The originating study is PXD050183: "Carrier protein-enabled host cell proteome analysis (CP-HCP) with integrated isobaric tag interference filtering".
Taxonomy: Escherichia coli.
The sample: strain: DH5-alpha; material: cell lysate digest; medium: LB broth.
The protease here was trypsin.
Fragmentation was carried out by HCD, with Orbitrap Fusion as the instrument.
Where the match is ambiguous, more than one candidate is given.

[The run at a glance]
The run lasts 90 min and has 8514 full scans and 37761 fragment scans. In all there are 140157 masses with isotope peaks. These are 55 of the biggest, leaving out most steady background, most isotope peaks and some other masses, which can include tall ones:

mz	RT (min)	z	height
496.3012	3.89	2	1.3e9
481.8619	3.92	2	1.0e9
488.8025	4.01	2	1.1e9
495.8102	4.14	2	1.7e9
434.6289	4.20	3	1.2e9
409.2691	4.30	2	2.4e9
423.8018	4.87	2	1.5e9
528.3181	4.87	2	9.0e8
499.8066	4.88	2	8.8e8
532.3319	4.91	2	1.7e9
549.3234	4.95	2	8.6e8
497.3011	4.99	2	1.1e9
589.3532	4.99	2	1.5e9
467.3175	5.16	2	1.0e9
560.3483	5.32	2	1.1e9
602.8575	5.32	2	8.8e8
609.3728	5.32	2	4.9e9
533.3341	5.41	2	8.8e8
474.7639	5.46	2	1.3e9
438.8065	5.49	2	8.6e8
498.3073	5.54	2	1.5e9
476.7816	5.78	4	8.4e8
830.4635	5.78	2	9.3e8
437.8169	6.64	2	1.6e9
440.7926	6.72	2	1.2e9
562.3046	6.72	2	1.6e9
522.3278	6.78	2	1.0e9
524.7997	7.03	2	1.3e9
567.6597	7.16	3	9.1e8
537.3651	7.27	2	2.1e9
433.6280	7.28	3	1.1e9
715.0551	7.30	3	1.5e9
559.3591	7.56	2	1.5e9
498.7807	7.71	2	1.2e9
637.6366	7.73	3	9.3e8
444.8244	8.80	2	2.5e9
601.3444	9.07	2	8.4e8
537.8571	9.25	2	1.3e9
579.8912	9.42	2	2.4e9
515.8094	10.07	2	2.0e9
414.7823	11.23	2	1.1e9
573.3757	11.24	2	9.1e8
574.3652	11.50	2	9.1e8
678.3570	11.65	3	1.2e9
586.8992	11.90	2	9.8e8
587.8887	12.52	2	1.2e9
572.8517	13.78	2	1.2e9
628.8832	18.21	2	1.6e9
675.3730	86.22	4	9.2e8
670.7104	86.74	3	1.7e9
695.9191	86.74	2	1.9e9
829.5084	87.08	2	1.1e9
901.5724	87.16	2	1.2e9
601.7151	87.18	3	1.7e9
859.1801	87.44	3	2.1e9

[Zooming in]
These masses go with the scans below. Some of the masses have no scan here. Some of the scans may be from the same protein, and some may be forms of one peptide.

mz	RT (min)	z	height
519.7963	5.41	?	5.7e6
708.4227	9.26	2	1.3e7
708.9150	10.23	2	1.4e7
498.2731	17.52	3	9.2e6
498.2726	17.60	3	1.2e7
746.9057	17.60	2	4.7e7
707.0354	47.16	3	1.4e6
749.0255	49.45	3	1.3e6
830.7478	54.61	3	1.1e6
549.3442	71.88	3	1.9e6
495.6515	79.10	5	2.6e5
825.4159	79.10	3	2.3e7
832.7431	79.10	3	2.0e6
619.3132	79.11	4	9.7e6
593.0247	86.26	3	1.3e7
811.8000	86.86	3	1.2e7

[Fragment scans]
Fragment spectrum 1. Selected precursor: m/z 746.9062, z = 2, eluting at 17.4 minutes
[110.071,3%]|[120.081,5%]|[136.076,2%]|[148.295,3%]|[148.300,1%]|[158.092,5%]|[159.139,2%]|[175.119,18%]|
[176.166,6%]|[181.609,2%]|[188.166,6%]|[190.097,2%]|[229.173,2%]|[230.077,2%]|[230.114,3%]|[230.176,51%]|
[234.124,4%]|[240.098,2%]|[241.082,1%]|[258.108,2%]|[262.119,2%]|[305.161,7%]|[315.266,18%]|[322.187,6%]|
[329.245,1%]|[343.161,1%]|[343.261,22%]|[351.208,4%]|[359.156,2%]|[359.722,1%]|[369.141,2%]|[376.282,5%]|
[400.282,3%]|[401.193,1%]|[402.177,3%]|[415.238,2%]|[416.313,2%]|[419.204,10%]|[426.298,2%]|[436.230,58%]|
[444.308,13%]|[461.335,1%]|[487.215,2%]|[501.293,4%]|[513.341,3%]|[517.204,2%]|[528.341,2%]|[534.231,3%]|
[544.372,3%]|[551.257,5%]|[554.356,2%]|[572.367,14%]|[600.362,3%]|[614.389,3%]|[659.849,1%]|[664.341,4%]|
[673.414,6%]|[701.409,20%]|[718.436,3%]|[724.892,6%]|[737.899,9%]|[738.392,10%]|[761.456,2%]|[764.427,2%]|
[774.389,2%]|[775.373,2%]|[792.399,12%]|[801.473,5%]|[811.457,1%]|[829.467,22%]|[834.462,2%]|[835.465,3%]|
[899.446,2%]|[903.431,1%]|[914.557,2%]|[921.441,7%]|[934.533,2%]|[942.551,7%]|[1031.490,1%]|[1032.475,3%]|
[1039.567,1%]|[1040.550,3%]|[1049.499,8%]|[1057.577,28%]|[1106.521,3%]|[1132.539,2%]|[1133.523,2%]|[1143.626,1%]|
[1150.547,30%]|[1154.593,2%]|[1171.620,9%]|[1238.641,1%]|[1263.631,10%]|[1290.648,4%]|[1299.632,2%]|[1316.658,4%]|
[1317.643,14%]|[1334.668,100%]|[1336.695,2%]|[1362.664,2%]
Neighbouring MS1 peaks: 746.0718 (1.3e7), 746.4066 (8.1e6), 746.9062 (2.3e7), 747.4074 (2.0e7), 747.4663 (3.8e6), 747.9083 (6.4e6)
Leading candidate: (+229.16)-LTQEQLDNFR, 0.99
Source protein: Pyruvate dehydrogenase E1 component (aceE, P0AFG9)
Fragment matches:
mz,ion
120.081,F immonium
158.092,y1-NH3
175.119,y1
230.077,int. DN
230.114,int. TQ
234.124,int. NF-CO
240.098,int. QE-H2O
258.108,int. QE
262.119,int. NF
305.161,y2-NH3
322.187,y2
343.161,int. LDN
359.156,int. TQE
419.204,y3-NH3
436.230,y3
487.215,int. TQEQ
534.231,y4-NH3
544.372,a3
551.257,y4
554.356,b3-H2O
572.367,b3
664.341,y5
701.409,b4
737.899,p-H2O++
738.392,p-NH3++
774.389,y6-H2O
775.373,y6-NH3
792.399,y6
801.473,a5
811.457,b5-H2O
829.467,b5
903.431,y7-H2O
914.557,a6
921.441,y7
942.551,b6
1031.490,y8-H2O
1032.475,y8-NH3
1039.567,b7-H2O
1040.550,b7-NH3
1049.499,y8
1057.577,b7
1132.539,y9-H2O
1133.523,y9-NH3
1143.626,a8
1150.547,y9
1154.593,b8-NH3
1171.620,b8

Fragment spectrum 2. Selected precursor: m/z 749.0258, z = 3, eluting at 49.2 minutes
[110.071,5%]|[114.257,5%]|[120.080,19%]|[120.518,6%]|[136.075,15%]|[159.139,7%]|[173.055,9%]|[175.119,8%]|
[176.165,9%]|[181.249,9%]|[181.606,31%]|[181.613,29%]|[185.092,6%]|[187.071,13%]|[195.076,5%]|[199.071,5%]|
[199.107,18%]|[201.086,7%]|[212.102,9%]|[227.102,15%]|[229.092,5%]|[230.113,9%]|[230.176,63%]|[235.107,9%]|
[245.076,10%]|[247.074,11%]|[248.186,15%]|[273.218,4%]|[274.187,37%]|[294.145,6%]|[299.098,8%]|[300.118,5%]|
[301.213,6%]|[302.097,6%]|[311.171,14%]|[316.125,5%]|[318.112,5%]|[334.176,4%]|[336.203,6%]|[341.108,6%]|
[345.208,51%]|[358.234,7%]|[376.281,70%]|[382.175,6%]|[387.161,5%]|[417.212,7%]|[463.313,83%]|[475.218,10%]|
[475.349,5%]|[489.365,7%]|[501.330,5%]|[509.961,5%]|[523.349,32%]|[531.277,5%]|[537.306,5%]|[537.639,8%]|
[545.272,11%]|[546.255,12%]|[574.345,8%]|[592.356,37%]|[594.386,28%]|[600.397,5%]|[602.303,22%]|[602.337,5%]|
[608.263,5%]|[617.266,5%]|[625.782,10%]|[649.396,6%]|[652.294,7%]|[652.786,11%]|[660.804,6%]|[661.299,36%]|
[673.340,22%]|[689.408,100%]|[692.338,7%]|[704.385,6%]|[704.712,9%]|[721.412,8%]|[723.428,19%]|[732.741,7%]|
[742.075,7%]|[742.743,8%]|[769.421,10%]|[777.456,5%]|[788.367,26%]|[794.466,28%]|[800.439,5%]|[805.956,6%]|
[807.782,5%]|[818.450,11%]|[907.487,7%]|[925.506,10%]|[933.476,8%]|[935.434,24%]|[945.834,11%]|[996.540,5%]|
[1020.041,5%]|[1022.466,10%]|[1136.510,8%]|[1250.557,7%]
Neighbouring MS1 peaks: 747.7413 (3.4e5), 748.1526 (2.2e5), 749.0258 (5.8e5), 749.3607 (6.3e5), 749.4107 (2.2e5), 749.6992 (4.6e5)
Leading candidate: QTVYAFLGDGEMDEPESK(+229.16), 0.90
Source protein: Pyruvate dehydrogenase E1 component (aceE, P0AFG9)
Fragment matches:
mz,ion
120.080,F immonium
136.075,Y immonium
212.102,b2-H2O
230.113,b2
311.171,b3-H2O
318.112,int. GEM
334.176,int. VYA
336.203,y4-H2O++
345.208,y4++
376.281,y1
463.313,y2
475.218,b4-NH3
545.272,b5-H2O
546.255,b5-NH3
574.345,y3-H2O
592.356,y3
625.782,y9++
689.408,y4
692.338,b6-H2O
800.439,y5-H2O
818.450,y5
933.476,y6
1250.557,y9

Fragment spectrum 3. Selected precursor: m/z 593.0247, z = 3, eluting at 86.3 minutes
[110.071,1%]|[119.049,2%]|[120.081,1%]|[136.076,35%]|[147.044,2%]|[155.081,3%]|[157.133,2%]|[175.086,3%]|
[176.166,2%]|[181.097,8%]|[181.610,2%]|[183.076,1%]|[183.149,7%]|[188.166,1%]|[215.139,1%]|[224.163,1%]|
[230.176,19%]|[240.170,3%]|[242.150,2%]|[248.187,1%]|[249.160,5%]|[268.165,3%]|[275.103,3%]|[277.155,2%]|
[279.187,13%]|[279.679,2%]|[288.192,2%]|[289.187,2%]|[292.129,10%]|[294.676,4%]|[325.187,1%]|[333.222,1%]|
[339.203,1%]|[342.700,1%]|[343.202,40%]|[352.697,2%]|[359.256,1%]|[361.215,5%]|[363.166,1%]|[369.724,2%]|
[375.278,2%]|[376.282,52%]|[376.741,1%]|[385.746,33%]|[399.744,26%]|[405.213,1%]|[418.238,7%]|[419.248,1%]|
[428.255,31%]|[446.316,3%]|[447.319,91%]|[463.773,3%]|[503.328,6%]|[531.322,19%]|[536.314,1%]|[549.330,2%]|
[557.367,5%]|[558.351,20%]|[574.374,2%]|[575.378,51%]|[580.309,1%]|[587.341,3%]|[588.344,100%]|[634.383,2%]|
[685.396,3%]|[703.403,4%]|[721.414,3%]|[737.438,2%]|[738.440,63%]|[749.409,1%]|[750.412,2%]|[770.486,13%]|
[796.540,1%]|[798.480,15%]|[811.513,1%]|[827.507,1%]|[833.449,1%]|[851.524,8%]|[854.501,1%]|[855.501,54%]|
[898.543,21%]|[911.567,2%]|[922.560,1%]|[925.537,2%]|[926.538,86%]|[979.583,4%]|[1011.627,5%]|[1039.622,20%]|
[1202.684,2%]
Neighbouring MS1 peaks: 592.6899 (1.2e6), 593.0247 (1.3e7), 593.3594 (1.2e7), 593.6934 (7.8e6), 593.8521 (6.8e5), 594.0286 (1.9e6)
Leading candidate: (+229.16)-MGLGPIGAIYQAK(+229.16), 0.99
Source protein: Pyruvate dehydrogenase E1 component (aceE, P0AFG9)
Fragment matches:
mz,ion
136.076,Y immonium
155.081,int. GP
224.163,y2++
242.150,int. IGA
249.160,int. IY-CO
268.165,int. LGP
277.155,int. IY
279.679,y3-NH3++
288.192,y3++
292.129,int. YQ
333.222,a1
339.203,int. PIGA
359.256,y1-NH3
361.215,b1
363.166,int. YQA
369.724,y4++
376.282,y1
418.238,b2
447.319,y2
503.328,a3
531.322,b3
557.367,y3-H2O
558.351,y3-NH3
575.378,y3
587.341,p-NH3+++
588.344,b4
685.396,b5
721.414,y4-NH3
738.440,y4
770.486,a6
798.480,b6
827.507,a7
851.524,y5
855.501,b7
898.543,a8
922.560,y6
926.538,b8
979.583,y7
1011.627,a9
1039.622,b9
1202.684,b10

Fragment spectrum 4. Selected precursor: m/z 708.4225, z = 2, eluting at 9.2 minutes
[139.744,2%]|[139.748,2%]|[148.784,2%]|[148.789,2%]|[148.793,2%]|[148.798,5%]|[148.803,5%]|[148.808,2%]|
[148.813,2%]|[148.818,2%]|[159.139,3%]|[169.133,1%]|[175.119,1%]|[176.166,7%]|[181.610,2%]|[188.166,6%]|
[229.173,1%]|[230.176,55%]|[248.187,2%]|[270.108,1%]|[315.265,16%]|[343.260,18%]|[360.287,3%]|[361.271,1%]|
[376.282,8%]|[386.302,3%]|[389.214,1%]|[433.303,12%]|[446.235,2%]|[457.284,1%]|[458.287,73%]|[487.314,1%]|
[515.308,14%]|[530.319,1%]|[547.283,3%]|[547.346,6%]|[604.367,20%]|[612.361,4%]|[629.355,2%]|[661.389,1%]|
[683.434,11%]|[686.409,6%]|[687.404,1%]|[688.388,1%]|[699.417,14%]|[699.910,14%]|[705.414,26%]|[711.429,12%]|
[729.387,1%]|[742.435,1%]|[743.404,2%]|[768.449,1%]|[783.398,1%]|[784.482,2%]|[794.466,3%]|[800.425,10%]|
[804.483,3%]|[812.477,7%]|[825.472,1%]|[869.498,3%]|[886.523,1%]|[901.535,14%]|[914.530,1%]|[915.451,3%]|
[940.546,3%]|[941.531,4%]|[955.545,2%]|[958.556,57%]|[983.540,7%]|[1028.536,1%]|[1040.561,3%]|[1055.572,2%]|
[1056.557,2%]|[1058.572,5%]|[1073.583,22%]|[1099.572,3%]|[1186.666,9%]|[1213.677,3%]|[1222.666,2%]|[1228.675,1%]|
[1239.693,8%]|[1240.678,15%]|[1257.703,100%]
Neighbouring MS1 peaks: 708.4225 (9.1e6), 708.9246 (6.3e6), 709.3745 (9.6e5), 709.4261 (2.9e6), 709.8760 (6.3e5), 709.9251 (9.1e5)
Leading candidate: (+229.16)-LDGPVTGNGK(+229.16), 0.99
Source protein: Pyruvate dehydrogenase E1 component (aceE, P0AFG9)
Fragment matches:
mz,ion
270.108,int. DGP
315.265,a1
343.260,b1
376.282,y1
433.303,y2
458.287,b2
487.314,a3
515.308,b3
530.319,y3-NH3
547.346,y3
604.367,y4
612.361,b4
683.434,a5
687.404,y5-H2O
688.388,y5-NH3
699.417,p-H2O++
699.910,p-NH3++
705.414,y5
711.429,b5
784.482,a6
794.466,b6-H2O
804.483,y6
812.477,b6
869.498,b7
901.535,y7
940.546,y8-H2O
941.531,y8-NH3
955.545,a8
958.556,y8
983.540,b8
1040.561,b9
1055.572,y9-H2O
1056.557,y9-NH3
1073.583,y9

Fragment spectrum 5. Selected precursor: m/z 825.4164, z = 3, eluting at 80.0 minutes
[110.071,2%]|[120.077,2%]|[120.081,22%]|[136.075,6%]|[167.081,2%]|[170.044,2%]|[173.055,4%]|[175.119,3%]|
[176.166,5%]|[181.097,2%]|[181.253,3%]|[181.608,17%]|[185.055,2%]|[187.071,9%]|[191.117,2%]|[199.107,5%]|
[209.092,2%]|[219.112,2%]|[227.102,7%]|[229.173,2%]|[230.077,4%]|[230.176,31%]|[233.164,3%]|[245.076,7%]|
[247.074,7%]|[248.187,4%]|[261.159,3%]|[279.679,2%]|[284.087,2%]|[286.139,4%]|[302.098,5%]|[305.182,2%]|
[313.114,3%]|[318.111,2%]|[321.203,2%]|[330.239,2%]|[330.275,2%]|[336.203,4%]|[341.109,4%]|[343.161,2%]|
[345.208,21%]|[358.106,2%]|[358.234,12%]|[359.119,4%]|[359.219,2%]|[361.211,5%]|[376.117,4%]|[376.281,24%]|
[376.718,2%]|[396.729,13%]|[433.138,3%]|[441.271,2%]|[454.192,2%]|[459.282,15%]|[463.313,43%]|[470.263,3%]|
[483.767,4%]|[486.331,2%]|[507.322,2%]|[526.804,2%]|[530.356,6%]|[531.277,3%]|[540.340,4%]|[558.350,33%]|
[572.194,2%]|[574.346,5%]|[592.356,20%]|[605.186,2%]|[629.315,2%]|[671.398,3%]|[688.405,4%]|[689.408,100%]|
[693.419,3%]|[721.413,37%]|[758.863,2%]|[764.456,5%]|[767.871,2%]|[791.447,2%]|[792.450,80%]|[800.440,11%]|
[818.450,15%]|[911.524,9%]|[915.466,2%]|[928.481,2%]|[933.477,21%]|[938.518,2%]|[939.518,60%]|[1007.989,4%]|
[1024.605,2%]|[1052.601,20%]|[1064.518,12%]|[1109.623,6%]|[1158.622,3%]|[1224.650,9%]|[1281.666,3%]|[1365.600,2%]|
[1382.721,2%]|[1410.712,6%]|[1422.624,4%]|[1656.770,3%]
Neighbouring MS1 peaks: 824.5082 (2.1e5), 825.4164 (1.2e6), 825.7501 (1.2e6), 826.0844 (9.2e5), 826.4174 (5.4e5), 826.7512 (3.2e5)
Compared with scan 2, the neutral mass is about 229.17 Da heavier. Recurring here: scan 2's y1, y2, y3, y4, y4++, y5 and y6. Moved by the same mass: that scan's b2 to 459.282.
Leading candidate: (+229.16)-QTVYAFLGDGEMDEPESK(+229.16), 0.99
Source protein: Pyruvate dehydrogenase E1 component (aceE, P0AFG9)
Fragment matches:
mz,ion
120.081,F immonium
136.075,Y immonium
173.055,int. GD
187.071,int. GE
191.117,int. AF-CO
199.107,int. EP-CO
209.092,int. EP-H2O
219.112,int. AF
227.102,int. EP
230.077,int. GDG
233.164,int. FL-CO
245.076,int. DE
247.074,int. MD
261.159,int. FL
284.087,int. DGE-H2O
286.139,int. LGD
302.098,int. DGE
318.111,int. GEM
330.239,a1
336.203,y4-H2O++
343.161,int. LGDG
345.208,y4++
358.106,int. EMD-H2O
358.234,b1
359.119,int. GDGE
376.117,int. EMD
376.281,y1
433.138,int. DGEM
441.271,b2-H2O
459.282,b2
463.313,y2
530.356,a3
540.340,b3-H2O
558.350,b3
574.346,y3-H2O
592.356,y3
671.398,y4-H2O
689.408,y4
693.419,a4
721.413,b4
764.456,a5
792.450,b5
800.440,y5-H2O
818.450,y5
911.524,a6
915.466,y6-H2O
933.477,y6
939.518,b6
1024.605,a7
1052.601,b7
1064.518,y7
1109.623,b8
1224.650,b9
1281.666,b10
1365.600,y10
1382.721,a11
1410.712,b11
1422.624,y11
1656.770,b13

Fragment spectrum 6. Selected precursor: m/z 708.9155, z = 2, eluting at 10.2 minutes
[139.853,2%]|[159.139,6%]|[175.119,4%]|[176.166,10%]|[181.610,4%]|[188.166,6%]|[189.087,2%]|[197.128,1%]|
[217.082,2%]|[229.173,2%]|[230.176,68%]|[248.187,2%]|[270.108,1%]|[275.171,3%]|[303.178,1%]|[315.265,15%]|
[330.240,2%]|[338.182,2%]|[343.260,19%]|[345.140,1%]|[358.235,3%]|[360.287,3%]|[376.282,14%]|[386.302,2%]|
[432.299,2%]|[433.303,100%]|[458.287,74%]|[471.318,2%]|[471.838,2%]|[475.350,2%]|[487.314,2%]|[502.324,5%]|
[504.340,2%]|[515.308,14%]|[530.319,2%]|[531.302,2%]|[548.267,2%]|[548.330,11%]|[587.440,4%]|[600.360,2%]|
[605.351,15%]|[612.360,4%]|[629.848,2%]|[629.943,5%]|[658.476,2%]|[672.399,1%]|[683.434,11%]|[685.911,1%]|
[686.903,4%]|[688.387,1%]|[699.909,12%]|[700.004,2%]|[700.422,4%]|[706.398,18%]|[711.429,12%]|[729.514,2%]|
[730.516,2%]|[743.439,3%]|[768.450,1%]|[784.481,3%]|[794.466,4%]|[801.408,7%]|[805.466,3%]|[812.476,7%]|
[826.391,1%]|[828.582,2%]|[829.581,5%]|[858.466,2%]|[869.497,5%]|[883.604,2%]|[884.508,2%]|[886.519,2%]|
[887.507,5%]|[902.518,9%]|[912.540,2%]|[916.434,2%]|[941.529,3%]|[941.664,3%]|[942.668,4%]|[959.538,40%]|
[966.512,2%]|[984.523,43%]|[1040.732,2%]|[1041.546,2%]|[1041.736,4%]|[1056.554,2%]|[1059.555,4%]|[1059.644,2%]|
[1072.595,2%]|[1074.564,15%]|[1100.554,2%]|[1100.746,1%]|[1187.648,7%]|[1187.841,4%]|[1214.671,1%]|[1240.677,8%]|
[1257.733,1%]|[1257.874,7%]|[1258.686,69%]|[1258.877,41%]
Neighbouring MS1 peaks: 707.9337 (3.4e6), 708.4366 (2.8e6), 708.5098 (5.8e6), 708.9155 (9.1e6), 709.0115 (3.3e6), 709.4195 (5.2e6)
Compared with scan 4, the neutral mass is about 0.99 Da heavier. The peaks in common include scan 4's b2, b3, b4, b5, b6, b7, y1 and y2. Moved by the same mass: scan 4's b8 to 984.523, b9 to 1041.546, y3 to 548.330, y4 to 605.351, y5 to 706.398.
Leading candidate: (+229.16)-LDGPVTGN(+0.98)GK(+229.16), 0.99
Source protein: Pyruvate dehydrogenase E1 component (aceE, P0AFG9)
Fragment matches:
mz,ion
197.128,int. PV
270.108,int. DGP
315.265,a1
343.260,b1
376.282,y1
433.303,y2
458.287,b2
487.314,a3
515.308,b3
530.319,y3-H2O
531.302,y3-NH3
548.330,y3
605.351,y4
612.360,b4
683.434,a5
688.387,y5-H2O
699.909,p-H2O++
706.398,y5
711.429,b5
784.481,a6
794.466,b6-H2O
805.466,y6
812.476,b6
869.497,b7
884.508,y7-H2O
902.518,y7
941.529,y8-H2O
959.538,y8
966.512,b8-H2O
984.523,b8
1041.546,b9
1056.554,y9-H2O
1074.564,y9

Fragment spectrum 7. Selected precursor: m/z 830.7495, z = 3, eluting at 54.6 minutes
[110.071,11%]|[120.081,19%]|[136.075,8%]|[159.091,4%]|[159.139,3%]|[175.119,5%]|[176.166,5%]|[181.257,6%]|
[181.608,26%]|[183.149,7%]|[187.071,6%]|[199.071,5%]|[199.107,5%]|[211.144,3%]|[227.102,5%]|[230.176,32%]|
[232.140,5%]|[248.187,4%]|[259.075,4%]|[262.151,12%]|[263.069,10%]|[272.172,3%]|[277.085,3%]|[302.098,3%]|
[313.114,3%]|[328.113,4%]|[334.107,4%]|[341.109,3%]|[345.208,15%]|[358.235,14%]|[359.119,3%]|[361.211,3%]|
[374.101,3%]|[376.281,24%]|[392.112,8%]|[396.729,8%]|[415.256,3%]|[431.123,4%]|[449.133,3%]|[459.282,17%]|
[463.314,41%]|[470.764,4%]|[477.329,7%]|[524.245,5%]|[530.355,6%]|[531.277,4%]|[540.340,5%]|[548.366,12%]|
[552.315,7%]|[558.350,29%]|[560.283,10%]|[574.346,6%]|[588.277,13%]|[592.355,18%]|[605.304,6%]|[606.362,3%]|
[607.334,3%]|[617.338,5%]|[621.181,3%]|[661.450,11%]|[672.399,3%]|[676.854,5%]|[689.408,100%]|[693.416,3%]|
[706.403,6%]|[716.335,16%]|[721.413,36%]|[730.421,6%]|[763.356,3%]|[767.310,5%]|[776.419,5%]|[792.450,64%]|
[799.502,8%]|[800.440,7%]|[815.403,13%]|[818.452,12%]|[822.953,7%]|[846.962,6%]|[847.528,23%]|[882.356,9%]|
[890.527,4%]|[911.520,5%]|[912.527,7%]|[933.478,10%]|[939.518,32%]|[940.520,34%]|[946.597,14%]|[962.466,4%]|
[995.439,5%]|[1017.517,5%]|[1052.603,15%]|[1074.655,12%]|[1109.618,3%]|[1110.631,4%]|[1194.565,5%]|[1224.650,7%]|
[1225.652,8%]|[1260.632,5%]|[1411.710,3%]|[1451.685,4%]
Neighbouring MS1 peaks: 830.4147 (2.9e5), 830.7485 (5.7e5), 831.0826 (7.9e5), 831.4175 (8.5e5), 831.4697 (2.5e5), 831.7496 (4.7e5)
Compared with scan 5, the neutral mass is about 16.00 Da heavier. The peaks in common include scan 5's b9, y1, y2, y3, y4, y4++, y5 and y6.
Leading candidate: (+229.16)-QTVYAFLGDGEM(+15.99)DEPESK(+229.16), 0.99
Source protein: Pyruvate dehydrogenase E1 component (aceE, P0AFG9)
Fragment matches:
mz,ion
120.081,F immonium
136.075,Y immonium
187.071,int. GE
199.107,int. EP-CO
227.102,int. EP
259.075,int. EM(+15.99)-H2O
263.069,int. M(+15.99)D
277.085,int. EM(+15.99)
302.098,int. DGE
334.107,int. GEM(+15.99)
345.208,y4++
358.235,b1
376.281,y1
449.133,int. DGEM(+15.99)
459.282,b2
463.314,y2
530.355,a3
540.340,b3-H2O
558.350,b3
574.346,y3-H2O
592.355,y3
689.408,y4
693.416,a4
721.413,b4
792.450,b5
800.440,y5-H2O
818.452,y5
911.520,a6
933.478,y6
939.518,b6
940.520,b6 M+1
1052.603,b7
1109.618,b8
1110.631,b8 M+1
1224.650,b9
1225.652,b9 M+1

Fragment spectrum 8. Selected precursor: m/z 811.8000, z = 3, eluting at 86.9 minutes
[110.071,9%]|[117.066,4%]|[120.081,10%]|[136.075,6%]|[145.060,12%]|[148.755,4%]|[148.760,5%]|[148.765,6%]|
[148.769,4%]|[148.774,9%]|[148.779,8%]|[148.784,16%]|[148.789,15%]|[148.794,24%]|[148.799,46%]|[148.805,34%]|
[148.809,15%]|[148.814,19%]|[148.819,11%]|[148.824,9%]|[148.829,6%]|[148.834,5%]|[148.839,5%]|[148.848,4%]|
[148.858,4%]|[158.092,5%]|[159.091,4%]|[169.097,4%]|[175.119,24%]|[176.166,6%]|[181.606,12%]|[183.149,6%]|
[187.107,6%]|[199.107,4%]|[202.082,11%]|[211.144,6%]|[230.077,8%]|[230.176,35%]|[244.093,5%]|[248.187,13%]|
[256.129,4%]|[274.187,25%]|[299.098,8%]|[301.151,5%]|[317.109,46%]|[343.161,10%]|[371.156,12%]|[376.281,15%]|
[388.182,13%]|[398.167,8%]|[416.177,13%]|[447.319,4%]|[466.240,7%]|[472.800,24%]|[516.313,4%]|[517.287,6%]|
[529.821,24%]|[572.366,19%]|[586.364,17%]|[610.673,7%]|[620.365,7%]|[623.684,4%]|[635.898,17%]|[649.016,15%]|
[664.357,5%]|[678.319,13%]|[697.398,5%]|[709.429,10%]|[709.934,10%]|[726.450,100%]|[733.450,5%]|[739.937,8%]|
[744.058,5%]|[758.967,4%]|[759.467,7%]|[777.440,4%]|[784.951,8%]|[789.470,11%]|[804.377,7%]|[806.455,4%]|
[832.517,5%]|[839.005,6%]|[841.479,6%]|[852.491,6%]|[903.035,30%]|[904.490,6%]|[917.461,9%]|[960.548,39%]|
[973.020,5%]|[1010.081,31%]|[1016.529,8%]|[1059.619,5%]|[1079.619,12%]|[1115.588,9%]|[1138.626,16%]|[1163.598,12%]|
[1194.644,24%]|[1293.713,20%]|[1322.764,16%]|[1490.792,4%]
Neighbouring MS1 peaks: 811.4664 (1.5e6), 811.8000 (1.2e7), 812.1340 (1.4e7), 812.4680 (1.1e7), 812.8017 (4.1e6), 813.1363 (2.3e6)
Leading candidate: (+229.16)-EK(+229.16)LDNLVFVINC(+57.02)NLQR, 0.90
Source protein: Pyruvate dehydrogenase E1 component (aceE, P0AFG9)
Fragment matches:
mz,ion
120.081,F immonium
158.092,y1-NH3
175.119,y1
472.800,b4++
529.821,b5++
586.364,b6++
635.898,b7++
709.429,b8++
709.934,b8++ M+1
758.967,b9++
759.467,b9++ M+1
804.377,y6
917.461,y7
1016.529,y8
1163.598,y9

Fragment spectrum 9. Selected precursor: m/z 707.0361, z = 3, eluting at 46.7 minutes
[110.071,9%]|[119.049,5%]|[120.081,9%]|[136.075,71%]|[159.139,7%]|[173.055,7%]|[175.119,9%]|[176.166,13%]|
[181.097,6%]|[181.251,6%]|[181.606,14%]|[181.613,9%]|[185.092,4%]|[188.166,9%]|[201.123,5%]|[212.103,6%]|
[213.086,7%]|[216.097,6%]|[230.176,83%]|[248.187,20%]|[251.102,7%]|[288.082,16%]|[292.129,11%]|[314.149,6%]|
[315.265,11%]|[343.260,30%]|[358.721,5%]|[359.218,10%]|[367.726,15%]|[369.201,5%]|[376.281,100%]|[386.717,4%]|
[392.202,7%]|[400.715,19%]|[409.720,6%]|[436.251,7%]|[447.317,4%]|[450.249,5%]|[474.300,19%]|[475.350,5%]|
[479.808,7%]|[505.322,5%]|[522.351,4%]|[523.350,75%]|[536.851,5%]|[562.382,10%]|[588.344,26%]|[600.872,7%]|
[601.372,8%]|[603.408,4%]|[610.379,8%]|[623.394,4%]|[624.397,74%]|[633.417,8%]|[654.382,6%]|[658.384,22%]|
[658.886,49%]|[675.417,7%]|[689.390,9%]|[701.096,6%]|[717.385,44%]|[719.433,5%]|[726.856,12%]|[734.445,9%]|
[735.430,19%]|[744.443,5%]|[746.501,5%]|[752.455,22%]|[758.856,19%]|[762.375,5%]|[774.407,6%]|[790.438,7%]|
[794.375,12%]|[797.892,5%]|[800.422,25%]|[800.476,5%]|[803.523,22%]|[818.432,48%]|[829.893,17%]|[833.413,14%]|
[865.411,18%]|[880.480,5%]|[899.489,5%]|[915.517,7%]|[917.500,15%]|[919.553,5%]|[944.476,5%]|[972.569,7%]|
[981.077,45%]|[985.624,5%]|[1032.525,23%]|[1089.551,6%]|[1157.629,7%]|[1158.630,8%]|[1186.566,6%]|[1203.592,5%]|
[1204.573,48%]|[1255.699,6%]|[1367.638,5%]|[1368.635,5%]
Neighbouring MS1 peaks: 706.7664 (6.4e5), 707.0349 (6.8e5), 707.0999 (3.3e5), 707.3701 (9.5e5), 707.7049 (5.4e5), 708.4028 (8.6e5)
Leading candidate: (+229.16)-LMNETVDGDYQTFK(+229.16), 0.99
Source protein: Pyruvate dehydrogenase E1 component (aceE, P0AFG9)
Fragment matches:
mz,ion
120.081,F immonium
136.075,Y immonium
173.055,int. DG
201.123,int. TV
288.082,int. DGD
292.129,int. YQ
315.265,a1
343.260,b1
367.726,y4-H2O++
376.281,y1
474.300,b2
523.350,y2
588.344,b3
624.397,y3
689.390,a4
717.385,b4
734.445,y4-H2O
735.430,y4-NH3
752.455,y4
790.438,a5
800.422,b5-H2O
818.432,b5
899.489,b6-H2O
915.517,y5
917.500,b6
1032.525,b7
1089.551,b8
1186.566,b9-H2O
1204.573,b9
1367.638,b10
1368.635,b10 M+1

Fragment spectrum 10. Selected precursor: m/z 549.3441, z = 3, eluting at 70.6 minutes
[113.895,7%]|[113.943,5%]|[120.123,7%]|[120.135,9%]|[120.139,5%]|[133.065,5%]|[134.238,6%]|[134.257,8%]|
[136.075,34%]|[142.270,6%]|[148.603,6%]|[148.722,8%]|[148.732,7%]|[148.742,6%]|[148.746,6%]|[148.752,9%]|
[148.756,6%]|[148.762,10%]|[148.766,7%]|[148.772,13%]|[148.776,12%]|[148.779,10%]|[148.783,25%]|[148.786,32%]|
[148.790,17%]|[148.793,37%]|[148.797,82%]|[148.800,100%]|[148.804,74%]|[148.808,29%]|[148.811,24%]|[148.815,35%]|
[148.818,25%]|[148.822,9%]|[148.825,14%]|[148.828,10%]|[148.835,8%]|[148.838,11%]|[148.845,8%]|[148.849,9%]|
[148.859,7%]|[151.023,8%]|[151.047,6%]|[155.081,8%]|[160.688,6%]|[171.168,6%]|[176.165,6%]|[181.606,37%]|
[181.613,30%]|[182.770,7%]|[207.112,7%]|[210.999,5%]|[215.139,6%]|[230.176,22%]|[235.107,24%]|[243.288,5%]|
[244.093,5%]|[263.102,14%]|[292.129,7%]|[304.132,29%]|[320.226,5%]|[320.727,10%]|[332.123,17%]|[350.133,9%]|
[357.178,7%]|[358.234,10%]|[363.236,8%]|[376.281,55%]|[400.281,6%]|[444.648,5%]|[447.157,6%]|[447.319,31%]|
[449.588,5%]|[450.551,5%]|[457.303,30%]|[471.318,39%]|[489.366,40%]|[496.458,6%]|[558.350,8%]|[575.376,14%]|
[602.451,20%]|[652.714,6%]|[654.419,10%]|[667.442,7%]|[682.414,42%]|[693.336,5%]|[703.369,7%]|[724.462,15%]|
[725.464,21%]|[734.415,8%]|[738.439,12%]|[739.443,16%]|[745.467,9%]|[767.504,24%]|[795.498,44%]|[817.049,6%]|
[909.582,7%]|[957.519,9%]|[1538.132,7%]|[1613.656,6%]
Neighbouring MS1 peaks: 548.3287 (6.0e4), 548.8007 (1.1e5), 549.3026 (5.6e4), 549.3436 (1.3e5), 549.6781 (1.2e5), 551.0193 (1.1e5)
Against scan 3, this peptide measures about 131.04 Da lighter. The peaks in common include that scan's y1, y2, y3 and y4. Moved by the same mass: that scan's b3 to 400.281 (b2 here), b4 to 457.303 (b3 here), b6 to 667.442 (b5 here), b7 to 724.462 (b6 here), b8 to 795.498 (b7 here).
Leading candidate: (+229.16)-GLGPIGAIYQAK(+229.16), 0.99
Source protein: Pyruvate dehydrogenase E1 component (aceE, P0AFG9)
Fragment matches:
mz,ion
136.075,Y immonium
376.281,y1
400.281,b2
447.319,y2
457.303,b3
558.350,y3-NH3
575.376,y3
667.442,b5
724.462,b6
738.439,y4
767.504,a7
795.498,b7

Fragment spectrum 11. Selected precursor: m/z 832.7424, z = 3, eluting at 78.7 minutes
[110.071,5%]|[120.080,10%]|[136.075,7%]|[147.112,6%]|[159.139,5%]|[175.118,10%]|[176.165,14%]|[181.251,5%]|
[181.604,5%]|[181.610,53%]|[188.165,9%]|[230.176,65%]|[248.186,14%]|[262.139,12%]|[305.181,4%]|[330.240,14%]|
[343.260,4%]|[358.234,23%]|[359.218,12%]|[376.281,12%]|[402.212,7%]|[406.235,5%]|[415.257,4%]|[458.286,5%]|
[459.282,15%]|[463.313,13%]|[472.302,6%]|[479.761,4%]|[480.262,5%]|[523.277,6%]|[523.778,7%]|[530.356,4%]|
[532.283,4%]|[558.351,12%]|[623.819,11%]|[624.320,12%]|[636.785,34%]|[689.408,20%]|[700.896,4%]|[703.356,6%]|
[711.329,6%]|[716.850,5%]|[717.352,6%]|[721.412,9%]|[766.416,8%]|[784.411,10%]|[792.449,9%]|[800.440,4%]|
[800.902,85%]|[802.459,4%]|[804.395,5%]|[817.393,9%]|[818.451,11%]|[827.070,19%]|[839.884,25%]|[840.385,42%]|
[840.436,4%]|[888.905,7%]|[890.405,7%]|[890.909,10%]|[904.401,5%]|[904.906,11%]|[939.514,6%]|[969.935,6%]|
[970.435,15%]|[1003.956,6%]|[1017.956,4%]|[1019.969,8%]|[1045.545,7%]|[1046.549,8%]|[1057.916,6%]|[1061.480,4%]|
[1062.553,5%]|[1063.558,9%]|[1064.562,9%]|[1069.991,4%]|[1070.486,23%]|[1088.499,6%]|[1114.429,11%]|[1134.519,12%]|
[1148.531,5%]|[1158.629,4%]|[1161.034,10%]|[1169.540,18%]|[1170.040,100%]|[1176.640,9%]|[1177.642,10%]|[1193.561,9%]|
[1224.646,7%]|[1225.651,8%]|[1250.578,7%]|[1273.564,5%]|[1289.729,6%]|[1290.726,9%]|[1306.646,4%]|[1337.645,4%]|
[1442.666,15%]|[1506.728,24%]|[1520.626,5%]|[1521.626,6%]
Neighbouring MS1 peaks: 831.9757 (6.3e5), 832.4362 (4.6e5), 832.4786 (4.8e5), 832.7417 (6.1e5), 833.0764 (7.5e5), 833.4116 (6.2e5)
Compared with scan 5, this peptide measures about 21.98 Da heavier. Shared peaks include scan 5's b3, b4, b5, b6, y1, y2, y4 and y5.
Leading candidate: (+229.16)-QTVYAFLGDGEMDEPESK(+229.16), carrying a sodium ion in place of a proton (+21.982 Da) at an undetermined site, 0.90
Source protein: Pyruvate dehydrogenase E1 component (aceE, P0AFG9)
Fragment matches:
mz,ion
120.080,F immonium
136.075,Y immonium
330.240,a1
358.234,b1
376.281,y1
459.282,b2
463.313,y2
530.356,a3
558.351,b3
689.408,y4
721.412,b4
792.449,b5
800.440,y5-H2O
818.451,y5
827.070,p-NH3+++
939.514,b6
969.935,y15++
1061.480,y17-NH3++
1069.991,y17++
1193.561,y8
1250.578,y9

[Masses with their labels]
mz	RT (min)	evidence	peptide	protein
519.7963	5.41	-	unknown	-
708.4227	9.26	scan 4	(+229.16)-LDGPVTGNGK(+229.16)	aceE
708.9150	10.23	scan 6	(+229.16)-LDGPVTGN(+0.98)GK(+229.16)	aceE
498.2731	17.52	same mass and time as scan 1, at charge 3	(+229.16)-LTQEQLDNFR	aceE
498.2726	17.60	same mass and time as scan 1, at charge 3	(+229.16)-LTQEQLDNFR	aceE
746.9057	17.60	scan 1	(+229.16)-LTQEQLDNFR	aceE
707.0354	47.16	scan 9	(+229.16)-LMNETVDGDYQTFK(+229.16)	aceE
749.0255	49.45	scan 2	QTVYAFLGDGEMDEPESK(+229.16)	aceE
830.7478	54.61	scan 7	(+229.16)-QTVYAFLGDGEM(+15.99)DEPESK(+229.16)	aceE
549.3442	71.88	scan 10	(+229.16)-GLGPIGAIYQAK(+229.16)	aceE
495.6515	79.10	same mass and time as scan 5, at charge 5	(+229.16)-QTVYAFLGDGEMDEPESK(+229.16)	aceE
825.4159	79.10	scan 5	(+229.16)-QTVYAFLGDGEMDEPESK(+229.16)	aceE
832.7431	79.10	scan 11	(+229.16)-QTVYAFLGDGEMDEPESK(+229.16) with a sodium ion in place of a proton (+21.982 Da); the site is not settled	aceE
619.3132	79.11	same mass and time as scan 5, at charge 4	(+229.16)-QTVYAFLGDGEMDEPESK(+229.16)	aceE
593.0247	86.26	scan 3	(+229.16)-MGLGPIGAIYQAK(+229.16)	aceE
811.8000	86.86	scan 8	(+229.16)-EK(+229.16)LDNLVFVINC(+57.02)NLQR	aceE

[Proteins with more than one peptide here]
- Scans 1, 2, 3, 4, 5, 6, 7, 8, 9, 10 and 11: 7 peptides of Pyruvate dehydrogenase E1 component (aceE, P0AFG9). These scans cover residues 158-167, 195-207, 223-240, 249-274 and 314-327 of its 887 residues.